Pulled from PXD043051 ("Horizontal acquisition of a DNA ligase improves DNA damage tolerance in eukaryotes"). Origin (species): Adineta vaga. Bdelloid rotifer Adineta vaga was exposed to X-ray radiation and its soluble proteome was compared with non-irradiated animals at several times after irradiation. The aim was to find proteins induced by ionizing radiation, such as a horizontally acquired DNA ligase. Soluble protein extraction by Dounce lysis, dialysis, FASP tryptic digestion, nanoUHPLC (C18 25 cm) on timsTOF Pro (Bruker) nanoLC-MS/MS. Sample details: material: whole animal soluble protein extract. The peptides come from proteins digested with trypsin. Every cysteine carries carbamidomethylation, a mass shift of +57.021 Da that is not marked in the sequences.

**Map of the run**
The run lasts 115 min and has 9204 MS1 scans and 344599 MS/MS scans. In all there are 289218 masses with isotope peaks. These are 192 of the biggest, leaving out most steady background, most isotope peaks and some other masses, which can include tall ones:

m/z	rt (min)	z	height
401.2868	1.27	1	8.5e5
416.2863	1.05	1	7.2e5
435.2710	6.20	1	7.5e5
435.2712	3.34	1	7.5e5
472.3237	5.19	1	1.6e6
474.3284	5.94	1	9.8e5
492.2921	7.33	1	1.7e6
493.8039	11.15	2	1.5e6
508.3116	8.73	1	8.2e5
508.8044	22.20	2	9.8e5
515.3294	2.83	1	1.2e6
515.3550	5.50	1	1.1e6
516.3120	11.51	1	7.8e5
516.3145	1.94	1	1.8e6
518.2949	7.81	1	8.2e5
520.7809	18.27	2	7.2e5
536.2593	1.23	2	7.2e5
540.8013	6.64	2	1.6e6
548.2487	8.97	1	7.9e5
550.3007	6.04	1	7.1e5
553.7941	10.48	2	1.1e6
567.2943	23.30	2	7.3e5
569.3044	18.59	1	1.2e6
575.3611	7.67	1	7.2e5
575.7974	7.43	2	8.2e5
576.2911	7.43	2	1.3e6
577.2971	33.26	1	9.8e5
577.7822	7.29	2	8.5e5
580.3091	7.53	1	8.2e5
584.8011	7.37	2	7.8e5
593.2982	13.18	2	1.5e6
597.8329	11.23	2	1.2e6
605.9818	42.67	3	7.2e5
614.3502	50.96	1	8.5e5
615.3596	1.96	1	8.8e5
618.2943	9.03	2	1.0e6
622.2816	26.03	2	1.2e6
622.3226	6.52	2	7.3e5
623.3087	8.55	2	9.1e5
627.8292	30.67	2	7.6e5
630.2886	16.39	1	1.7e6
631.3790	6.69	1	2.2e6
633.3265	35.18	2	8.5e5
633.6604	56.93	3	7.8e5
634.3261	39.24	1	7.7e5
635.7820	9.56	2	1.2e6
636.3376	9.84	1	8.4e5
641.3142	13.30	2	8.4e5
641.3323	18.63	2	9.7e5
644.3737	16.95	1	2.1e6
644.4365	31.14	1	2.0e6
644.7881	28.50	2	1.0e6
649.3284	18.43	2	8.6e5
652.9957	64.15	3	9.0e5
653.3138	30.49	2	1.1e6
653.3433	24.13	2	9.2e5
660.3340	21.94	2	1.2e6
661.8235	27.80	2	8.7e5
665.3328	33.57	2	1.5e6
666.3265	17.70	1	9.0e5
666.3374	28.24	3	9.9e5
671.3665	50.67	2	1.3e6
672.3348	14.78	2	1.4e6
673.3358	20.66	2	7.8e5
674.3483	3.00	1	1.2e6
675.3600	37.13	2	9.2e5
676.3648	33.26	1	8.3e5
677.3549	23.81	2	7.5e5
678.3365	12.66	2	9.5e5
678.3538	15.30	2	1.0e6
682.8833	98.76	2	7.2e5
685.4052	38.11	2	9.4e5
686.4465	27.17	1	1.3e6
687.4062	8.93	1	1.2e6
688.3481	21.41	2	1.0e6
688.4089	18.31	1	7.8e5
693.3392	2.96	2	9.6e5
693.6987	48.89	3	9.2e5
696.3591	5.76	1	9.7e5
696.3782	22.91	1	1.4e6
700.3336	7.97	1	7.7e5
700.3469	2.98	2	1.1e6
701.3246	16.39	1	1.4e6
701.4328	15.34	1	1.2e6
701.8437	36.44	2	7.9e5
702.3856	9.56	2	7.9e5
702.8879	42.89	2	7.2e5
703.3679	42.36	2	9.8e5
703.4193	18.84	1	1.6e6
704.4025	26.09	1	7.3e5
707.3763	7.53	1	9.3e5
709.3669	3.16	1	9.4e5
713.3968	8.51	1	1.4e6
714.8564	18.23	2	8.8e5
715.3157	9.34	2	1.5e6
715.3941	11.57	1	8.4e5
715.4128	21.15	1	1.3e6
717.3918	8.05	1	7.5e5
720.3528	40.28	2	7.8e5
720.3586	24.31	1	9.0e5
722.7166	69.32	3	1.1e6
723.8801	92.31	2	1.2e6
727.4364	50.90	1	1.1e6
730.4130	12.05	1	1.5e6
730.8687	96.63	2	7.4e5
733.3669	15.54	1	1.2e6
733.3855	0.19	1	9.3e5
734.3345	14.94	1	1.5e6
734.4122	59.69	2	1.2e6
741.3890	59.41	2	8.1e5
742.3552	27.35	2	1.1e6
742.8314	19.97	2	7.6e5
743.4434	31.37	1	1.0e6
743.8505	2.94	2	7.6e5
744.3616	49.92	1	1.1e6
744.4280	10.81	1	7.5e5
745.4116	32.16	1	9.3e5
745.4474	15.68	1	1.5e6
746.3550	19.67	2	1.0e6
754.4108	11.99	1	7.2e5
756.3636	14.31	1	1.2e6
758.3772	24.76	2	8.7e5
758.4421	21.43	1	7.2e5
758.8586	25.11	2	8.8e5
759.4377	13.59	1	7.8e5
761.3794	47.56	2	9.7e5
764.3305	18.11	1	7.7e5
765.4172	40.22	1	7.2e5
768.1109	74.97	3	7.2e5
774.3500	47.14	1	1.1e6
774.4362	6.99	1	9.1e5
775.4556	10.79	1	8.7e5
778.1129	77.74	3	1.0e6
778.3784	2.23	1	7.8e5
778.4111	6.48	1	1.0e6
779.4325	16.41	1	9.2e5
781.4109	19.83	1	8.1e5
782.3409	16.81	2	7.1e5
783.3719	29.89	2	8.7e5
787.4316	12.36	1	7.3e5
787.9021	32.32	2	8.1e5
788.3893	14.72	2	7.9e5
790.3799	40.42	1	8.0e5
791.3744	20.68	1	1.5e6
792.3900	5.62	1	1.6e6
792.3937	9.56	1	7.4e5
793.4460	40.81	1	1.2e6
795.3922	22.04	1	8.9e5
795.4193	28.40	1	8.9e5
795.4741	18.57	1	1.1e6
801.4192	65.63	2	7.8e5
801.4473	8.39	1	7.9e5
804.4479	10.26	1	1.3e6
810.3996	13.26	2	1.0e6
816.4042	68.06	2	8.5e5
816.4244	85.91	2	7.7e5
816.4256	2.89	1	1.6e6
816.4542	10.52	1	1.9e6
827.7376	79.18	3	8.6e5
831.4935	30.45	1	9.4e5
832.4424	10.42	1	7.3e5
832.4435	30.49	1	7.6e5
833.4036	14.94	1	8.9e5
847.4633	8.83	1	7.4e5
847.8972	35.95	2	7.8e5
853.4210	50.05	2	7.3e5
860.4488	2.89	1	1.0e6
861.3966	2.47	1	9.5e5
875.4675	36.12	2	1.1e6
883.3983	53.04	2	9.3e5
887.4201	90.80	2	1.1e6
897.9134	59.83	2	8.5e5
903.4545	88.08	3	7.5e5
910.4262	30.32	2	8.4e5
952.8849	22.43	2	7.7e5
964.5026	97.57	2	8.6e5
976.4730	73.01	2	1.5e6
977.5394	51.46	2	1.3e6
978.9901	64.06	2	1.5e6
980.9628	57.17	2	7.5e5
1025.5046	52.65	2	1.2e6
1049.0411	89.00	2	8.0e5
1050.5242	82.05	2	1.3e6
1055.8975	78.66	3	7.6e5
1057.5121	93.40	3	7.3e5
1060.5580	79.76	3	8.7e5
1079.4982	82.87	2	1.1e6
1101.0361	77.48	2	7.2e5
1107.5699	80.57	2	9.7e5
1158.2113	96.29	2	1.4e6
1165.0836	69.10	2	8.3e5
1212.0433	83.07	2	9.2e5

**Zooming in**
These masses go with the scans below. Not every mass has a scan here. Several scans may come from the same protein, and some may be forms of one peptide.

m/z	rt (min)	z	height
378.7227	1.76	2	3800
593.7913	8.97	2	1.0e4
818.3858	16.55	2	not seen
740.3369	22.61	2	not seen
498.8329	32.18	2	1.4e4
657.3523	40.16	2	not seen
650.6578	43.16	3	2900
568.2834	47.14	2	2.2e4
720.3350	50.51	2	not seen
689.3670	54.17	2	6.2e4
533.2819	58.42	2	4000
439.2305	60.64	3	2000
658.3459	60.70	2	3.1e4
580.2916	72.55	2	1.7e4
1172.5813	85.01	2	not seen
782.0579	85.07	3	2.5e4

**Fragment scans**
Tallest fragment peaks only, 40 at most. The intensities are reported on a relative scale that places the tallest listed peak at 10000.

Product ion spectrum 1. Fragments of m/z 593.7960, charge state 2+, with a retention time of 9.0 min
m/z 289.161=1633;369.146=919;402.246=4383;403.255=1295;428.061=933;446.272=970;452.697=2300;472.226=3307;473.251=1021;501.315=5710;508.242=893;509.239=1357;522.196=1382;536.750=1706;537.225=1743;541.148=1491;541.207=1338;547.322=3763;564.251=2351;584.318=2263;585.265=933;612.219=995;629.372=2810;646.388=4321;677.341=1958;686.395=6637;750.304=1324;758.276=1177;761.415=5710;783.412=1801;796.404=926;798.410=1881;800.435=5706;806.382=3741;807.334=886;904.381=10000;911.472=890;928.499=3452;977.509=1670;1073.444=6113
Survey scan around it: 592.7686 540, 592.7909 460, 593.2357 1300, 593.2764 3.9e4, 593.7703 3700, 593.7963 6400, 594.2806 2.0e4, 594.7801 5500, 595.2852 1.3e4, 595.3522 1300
Peak assignments:
686.395: y6
501.315: y4
800.435: y7
402.246: y3
928.499: y8
629.372: y5
783.412: y7-NH3
289.161: y2
911.472: y8-NH3
Ranked matches:
* EEQNGQVINR (prob. 99%)

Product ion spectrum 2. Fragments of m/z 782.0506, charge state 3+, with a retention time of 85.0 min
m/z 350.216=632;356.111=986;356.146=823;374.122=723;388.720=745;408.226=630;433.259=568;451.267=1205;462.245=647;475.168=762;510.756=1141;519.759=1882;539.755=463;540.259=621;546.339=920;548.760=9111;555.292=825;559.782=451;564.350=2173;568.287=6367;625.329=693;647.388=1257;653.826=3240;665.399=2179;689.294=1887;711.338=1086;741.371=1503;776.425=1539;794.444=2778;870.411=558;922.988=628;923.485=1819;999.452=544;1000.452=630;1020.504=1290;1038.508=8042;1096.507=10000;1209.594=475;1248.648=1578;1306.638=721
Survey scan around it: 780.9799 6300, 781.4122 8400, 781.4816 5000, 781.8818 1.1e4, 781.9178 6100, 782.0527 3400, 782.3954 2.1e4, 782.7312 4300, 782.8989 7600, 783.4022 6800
Peak assignments: none made
Ranked matches: not identified

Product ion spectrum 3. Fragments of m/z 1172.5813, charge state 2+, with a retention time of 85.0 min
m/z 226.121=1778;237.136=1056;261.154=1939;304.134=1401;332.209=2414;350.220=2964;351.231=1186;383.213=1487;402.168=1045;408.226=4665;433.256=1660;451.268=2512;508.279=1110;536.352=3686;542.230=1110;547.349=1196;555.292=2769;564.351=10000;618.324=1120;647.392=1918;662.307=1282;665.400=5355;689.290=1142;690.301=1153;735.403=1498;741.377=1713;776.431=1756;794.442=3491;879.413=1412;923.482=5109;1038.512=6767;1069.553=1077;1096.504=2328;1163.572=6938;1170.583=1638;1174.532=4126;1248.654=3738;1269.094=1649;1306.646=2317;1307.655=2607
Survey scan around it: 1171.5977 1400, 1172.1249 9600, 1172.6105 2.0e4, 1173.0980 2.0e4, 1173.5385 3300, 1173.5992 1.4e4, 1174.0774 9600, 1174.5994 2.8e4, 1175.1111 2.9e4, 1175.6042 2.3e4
Peak assignments: none made
Ranked matches: no confident match

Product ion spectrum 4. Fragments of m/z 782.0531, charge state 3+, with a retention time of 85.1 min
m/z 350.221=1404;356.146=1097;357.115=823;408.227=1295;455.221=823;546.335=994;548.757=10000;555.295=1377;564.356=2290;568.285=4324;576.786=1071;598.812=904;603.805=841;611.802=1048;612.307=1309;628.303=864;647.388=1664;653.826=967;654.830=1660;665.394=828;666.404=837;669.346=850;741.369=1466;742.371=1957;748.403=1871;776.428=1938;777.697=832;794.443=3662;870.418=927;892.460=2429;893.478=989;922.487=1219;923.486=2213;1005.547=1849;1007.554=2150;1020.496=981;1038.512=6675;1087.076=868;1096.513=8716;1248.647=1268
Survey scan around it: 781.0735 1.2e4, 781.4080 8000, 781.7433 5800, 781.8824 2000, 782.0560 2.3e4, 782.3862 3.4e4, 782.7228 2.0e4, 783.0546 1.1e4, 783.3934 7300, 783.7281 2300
Peak assignments: none made
Ranked matches: no peptide assigned

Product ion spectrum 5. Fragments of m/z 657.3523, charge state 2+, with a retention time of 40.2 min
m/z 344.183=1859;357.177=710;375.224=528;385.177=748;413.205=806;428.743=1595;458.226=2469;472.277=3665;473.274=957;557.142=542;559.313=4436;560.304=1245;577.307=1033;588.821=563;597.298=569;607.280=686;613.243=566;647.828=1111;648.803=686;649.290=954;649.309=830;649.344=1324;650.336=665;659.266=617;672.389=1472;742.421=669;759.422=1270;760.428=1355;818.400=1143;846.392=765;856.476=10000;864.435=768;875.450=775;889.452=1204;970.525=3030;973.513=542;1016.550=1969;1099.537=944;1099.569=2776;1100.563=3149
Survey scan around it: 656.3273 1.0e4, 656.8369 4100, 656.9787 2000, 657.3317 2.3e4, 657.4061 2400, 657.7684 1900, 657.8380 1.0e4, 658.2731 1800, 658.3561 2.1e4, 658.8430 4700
Peak assignments:
856.476: y8
559.313: y5
472.277: y4
1100.563: y10+i
970.525: y9
1099.569: y10
458.226: b4
344.183: b3
428.743: y8(2+)
672.389: y6
759.422: y7
413.205: internal-SPID
357.177: internal-LEN
375.224: y3
Ranked matches:
* TLENPSLSPIDK (prob. 99%)

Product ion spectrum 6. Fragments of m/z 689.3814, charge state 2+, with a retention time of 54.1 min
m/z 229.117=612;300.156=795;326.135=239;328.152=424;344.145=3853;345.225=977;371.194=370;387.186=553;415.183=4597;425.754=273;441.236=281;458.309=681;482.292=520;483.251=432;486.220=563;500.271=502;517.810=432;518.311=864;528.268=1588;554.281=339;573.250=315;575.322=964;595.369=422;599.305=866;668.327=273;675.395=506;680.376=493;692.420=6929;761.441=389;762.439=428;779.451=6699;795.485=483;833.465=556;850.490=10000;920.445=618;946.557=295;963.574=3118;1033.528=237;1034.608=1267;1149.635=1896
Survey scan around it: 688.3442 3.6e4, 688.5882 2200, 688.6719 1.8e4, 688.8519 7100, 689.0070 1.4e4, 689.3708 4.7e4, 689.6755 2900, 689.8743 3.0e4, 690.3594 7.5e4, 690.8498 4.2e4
Peak assignments:
850.490: y8
692.420: y6
779.451: y7
415.183: b4
344.145: b3
963.574: y9
1149.635: y11
528.268: b5
1034.608: y10
345.225: y3
575.322: y11(2+)
599.305: b6
300.156: internal-IDA
458.309: y4
920.445: b9
229.117: b2
833.465: y8-NH3
387.186: a4
482.292: y9(2+)
675.395: y6-NH3
500.271: a5
680.376: parent-H2O(2+)
517.810: y10(2+)
595.369: y5
761.441: y7-H2O
371.194: internal-DALA
946.557: y9-NH3
425.754: y8(2+)
668.327: b7-H2O
326.135: b3-H2O
1033.528: b10
Ranked matches:
* DIDALASPHIGVR[Methyl] (prob. 85%)

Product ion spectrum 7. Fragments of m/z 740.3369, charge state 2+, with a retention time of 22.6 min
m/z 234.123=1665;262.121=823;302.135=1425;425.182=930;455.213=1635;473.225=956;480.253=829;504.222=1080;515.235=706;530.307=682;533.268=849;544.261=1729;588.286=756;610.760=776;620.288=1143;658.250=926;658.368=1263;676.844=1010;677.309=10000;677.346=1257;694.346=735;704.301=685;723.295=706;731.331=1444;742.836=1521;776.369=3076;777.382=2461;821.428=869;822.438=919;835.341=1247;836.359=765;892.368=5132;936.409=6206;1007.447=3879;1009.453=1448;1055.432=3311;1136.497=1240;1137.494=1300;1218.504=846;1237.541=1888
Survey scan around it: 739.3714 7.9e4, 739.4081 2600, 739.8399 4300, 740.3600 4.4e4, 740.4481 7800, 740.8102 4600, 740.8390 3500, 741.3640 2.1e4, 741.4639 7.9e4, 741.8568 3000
Peak assignments:
677.309: y6
936.409: y8
1007.447: y9
776.369: y7
1237.541: y11
544.261: b5
455.213: b4-H2O
731.331: parent-H2O(2+)
302.135: internal-TEA
1137.494: y10+i
1136.497: y10
620.288: y5
504.222: y9(2+)
473.225: b4
610.760: y11-NH3(2+)
704.301: b6
Ranked matches:
* EITEACVGSEEQK (prob. 99%)
Probable second peptide in the scan: NFYYGSCGGNANR, charge 2, m/z 740.31; its peaks: b3 425.182, y6 588.286, y8 835.341, y9 892.368, y10 1055.432

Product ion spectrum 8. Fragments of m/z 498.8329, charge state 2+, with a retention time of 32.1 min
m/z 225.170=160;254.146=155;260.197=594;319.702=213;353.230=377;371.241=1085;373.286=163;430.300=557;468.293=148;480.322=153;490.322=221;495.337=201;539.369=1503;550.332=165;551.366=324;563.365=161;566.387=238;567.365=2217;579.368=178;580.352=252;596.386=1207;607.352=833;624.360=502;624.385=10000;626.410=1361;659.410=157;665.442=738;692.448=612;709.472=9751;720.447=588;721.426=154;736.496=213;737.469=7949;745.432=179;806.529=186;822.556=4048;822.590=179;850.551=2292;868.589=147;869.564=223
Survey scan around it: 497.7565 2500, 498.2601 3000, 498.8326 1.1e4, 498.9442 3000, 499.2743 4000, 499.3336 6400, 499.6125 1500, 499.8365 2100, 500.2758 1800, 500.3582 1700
Peak assignments:
624.385: b6
709.472: a7
737.469: b7
822.556: y8-H2O
850.551: b8
567.365: b5
539.369: a5
596.386: a6
371.241: b3
607.352: b6-NH3
260.197: y2
720.447: b7-NH3
430.300: y4
353.230: b3-H2O
490.322: parent-NH3(2+)
550.332: b5-NH3
373.286: y3
480.322: internal-PVGIL
468.293: b4
Ranked matches:
* RLTPVGILK (prob. 99%)

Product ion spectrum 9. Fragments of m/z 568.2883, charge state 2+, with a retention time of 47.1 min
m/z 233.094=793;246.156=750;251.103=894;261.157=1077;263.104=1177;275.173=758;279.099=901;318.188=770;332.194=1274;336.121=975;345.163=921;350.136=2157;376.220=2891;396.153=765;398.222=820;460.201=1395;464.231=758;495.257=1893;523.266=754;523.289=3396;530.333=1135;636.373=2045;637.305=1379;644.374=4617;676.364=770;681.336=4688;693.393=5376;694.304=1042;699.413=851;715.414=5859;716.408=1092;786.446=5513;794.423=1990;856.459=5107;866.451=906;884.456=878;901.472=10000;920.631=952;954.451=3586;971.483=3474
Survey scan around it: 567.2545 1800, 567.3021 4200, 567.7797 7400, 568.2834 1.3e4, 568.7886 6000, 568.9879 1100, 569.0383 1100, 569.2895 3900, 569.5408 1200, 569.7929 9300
Peak assignments:
901.472: y8
715.414: y6
786.446: y7
644.374: y5
350.136: b3
530.333: y4
884.456: y8-NH3
Ranked matches:
* SFDAANELIR (prob. 90%)
Probable second peptide in the scan: YDYGIFTQK, charge 2, m/z 567.78; its peaks: y2 275.173, b2 279.099, y3 376.220, y4 523.289, y5 636.373, y6 693.393, y7 856.459, y8 971.483

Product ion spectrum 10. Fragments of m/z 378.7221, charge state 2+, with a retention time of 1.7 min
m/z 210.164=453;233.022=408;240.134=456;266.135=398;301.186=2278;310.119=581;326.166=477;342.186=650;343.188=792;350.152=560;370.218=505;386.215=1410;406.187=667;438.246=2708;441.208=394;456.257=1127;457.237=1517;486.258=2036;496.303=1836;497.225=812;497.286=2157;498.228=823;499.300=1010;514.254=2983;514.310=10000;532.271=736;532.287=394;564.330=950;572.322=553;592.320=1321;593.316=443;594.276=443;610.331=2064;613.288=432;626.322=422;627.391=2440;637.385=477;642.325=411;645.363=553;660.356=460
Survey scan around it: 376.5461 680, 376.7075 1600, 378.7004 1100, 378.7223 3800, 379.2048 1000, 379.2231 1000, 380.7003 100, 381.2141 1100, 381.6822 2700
Peak assignments:
514.310: y5
438.246: b4-H2O
627.391: y6
301.186: y3
497.286: y5-NH3
610.331: b6
592.320: b6-H2O
456.257: b4
Ranked matches:
* ELGRPGK (prob. 35%)
* EIGRPGK (prob. 35%)

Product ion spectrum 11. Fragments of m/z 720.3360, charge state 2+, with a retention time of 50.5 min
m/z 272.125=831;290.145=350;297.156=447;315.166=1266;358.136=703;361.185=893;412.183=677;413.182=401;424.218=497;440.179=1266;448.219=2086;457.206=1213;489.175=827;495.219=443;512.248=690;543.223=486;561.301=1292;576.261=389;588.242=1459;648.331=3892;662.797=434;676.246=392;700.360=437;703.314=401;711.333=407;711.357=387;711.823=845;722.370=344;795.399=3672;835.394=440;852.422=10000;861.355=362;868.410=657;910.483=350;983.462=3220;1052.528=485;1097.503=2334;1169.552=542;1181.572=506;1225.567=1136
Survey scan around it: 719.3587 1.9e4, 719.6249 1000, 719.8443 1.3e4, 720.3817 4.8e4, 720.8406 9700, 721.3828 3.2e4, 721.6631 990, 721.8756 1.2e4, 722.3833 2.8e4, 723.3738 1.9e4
Peak assignments:
852.422: y8
648.331: y6
795.399: y7
983.462: y9
1097.503: y10
448.219: y4
588.242: b6
561.301: y5
440.179: b5-NH3
457.206: b5
1225.567: y12
361.185: y3
711.823: parent-NH3(2+)
272.125: b3
358.136: internal-DGAN
835.394: y8-NH3
711.333: parent-H2O(2+)
576.261: y11-NH3(2+)
861.355: b9-H2O
290.145: y2
Ranked matches:
* VDGANMGFSLSADR (prob. 99%)

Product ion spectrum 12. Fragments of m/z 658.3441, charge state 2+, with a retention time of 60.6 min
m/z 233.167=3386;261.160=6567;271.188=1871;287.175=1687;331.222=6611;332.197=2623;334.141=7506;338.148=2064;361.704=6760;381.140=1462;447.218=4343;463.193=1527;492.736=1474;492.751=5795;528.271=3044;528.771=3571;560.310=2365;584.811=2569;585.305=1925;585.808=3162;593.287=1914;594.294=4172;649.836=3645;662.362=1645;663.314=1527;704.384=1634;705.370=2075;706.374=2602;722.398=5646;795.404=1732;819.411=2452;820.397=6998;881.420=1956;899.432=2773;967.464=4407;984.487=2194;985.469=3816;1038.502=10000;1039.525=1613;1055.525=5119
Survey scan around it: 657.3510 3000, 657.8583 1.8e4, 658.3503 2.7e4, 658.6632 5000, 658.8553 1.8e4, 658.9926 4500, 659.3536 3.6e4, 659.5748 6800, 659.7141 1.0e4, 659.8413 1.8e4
Peak assignments:
1038.502: y8-NH3
334.141: internal-AFD
820.397: y6-NH3
361.704: y5(2+)
331.222: y2
261.160: b2
492.751: y7(2+)
722.398: y5
1055.525: y8
967.464: b8-H2O
594.294: b5
985.469: b8
649.836: parent-NH3(2+)
528.771: y8(2+)+i
233.167: a2
528.271: y8(2+)
332.197: b3
584.811: y9(2+)
819.411: y6-H2O
984.487: y7
705.370: y5-NH3
704.384: y5-H2O
Ranked matches:
* FLAFDLYDRR (prob. 99%)

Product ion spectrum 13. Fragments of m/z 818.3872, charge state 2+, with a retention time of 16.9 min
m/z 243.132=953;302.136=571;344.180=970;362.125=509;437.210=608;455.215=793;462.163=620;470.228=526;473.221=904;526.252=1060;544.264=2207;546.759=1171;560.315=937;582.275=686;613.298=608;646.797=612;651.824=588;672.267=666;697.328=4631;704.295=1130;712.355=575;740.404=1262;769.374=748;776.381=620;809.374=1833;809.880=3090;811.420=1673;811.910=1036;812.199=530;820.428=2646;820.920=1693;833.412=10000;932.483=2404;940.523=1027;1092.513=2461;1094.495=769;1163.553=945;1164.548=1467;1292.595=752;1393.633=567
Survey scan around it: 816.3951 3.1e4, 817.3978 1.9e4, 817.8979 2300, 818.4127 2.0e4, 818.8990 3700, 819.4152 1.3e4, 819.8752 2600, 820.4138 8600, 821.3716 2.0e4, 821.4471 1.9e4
Against scan 7, this peptide measures about 156.10 Da heavier. The peaks in common include that scan's b4, b5 and b6. Moved by the same mass: that scan's y5 to 776.381 (y6 here), y6 to 833.412 (y7 here), y7 to 932.483 (y8 here), y8 to 1092.513 (y9 here), y9 to 1163.553 (y10 here).
Peak assignments:
833.412: y7
697.328: y12(2+)
809.880: parent-NH3(2+)
1092.513: y9
932.483: y8
544.264: b5
809.374: parent-H2O(2+)
546.759: y9(2+)
704.295: b6
526.252: b5-H2O
344.180: b3
243.132: b2
1163.553: y10
560.315: y4
473.221: b4
455.215: b4-H2O
1292.595: y11
582.275: y10(2+)
462.163: internal-TEAC
776.381: y6
646.797: y11(2+)
302.136: internal-TEA
1393.633: y12
Ranked matches:
* EITEACVGSEEQKR (prob. 99%)

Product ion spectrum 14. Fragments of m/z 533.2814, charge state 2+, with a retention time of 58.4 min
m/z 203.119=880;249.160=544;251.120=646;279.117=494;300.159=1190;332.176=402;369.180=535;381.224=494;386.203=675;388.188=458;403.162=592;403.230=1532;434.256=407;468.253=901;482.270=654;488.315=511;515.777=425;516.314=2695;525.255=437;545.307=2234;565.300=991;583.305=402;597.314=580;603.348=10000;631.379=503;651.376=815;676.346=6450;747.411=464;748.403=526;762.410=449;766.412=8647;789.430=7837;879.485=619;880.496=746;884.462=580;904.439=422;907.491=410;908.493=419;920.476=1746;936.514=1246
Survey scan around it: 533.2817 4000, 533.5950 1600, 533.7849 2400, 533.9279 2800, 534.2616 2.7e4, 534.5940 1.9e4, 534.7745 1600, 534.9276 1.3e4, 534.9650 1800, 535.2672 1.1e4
Peak assignments:
603.348: y5
766.412: y6
516.314: y4
403.230: y3
936.514: y8
300.159: b3
386.203: y3-NH3
879.485: y7
748.403: y6-H2O
Ranked matches:
* EGLYSILDR (prob. 98%)

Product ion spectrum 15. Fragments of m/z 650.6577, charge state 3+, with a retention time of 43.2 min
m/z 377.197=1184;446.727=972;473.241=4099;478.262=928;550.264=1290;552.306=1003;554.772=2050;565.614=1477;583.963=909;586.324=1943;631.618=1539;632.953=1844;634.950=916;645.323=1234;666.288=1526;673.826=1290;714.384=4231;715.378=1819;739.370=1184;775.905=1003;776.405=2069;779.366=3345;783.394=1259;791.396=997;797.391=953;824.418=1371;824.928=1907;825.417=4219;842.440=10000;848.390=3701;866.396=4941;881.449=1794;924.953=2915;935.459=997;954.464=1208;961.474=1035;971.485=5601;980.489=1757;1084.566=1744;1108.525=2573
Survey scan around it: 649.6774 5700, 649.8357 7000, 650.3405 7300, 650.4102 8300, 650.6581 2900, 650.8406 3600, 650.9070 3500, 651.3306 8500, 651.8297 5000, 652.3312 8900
Peak assignments:
842.440: y6
971.485: y7
866.396: b8
714.384: y5
825.417: y6-NH3
473.241: y3
848.390: b8-H2O
779.366: b7
924.953: y15(2+)
1108.525: b10
554.772: b10(2+)
586.324: y4
881.449: y14(2+)
1084.566: y8
666.288: b6
824.418: y13(2+)
673.826: b12-H2O(2+)
954.464: y7-NH3
739.370: b13(2+)
961.474: b9-H2O
775.905: y12(2+)
Ranked matches:
* TSNPHELSLEQQIYYK (prob. 99%)

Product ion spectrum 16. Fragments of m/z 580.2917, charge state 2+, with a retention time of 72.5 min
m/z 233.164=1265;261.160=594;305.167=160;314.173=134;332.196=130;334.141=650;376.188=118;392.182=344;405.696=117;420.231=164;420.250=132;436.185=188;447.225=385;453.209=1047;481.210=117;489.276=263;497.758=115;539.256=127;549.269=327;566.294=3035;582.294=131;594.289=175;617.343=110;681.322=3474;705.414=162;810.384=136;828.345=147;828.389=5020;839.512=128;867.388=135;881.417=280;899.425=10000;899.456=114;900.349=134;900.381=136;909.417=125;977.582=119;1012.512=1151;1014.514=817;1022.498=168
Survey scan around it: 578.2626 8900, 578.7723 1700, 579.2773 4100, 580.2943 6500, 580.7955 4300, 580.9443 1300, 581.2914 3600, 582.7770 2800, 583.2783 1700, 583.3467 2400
Relative to scan 12, the neutral mass is about 156.10 Da lighter. The peaks in common include that scan's b2, b3 and b5. Moved by the same mass: that scan's y5 to 566.294 (y4 here), y7 to 828.389 (y6 here), y8 to 899.425 (y7 here).
Peak assignments:
899.425: y7
828.389: y6
681.322: y5
566.294: y4
233.164: a2
1012.512: y8
453.209: y3
334.141: internal-AFD
261.160: b2
447.225: internal-LAFD
392.182: internal-DLY
549.269: y4-NH3
881.417: y7-H2O
436.185: y3-NH3
594.289: b5
810.384: y6-H2O
332.196: b3
376.188: internal-FDL
405.696: y6-H2O(2+)
497.758: y8-H2O(2+)
Ranked matches:
* FLAFDLYDR (prob. 99%)

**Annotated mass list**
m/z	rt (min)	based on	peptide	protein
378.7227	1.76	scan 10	ELGRPGK (only a guess)	Tyrosine specific protein phosphatases domain-containing protein (A0A815PKS3), if the peptide is right
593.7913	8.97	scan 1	EEQNGQVINR	Tyrosine specific protein phosphatases domain-containing protein (A0A815PKS3)
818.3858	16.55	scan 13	EITEACVGSEEQKR	Histone H4 (A0A815ZWJ2)
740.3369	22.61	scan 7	EITEACVGSEEQK	Histone H4 (A0A815ZWJ2)
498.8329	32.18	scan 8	RLTPVGILK	Tyrosine specific protein phosphatases domain-containing protein (A0A815PKS3)
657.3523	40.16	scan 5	TLENPSLSPIDK	Histone H4 (A0A815ZWJ2)
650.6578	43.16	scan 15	TSNPHELSLEQQIYYK	Histone H4 (A0A815ZWJ2)
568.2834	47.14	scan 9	SFDAANELIR	Tyrosine specific protein phosphatases domain-containing protein (A0A815PKS3)
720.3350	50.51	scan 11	VDGANMGFSLSADR	Tyrosine specific protein phosphatases domain-containing protein (A0A815PKS3)
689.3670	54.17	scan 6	DIDALASPHIGVR[Methyl]	Tyrosine specific protein phosphatases domain-containing protein (A0A815PKS3)
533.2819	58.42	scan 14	EGLYSILDR	Tyrosine specific protein phosphatases domain-containing protein (A0A815PKS3)
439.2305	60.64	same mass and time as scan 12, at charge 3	FLAFDLYDRR	Tyrosine specific protein phosphatases domain-containing protein (A0A815PKS3)
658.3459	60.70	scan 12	FLAFDLYDRR	Tyrosine specific protein phosphatases domain-containing protein (A0A815PKS3)
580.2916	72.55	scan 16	FLAFDLYDR	Tyrosine specific protein phosphatases domain-containing protein (A0A815PKS3)
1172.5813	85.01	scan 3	unlabelled	-
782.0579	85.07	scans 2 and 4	unlabelled	-

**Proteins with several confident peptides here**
- Scans 1, 6, 8, 9, 11, 12, 14 and 16: 8 peptides of Tyrosine specific protein phosphatases domain-containing protein (XAT740_LOCUS36820, A0A815PKS3, Adineta ricciae). These scans cover residues 329-341, 632-650, 687-700, 731-739, 769-778 and 836-845 of its 879 residues. Scan 10 may belong here too.
- Scans 5, 7, 13 and 15: 4 peptides of Histone H4 (XAT740_LOCUS46282, A0A815ZWJ2, Adineta ricciae). These scans cover residues 186-215 and 382-393 of its 460 residues.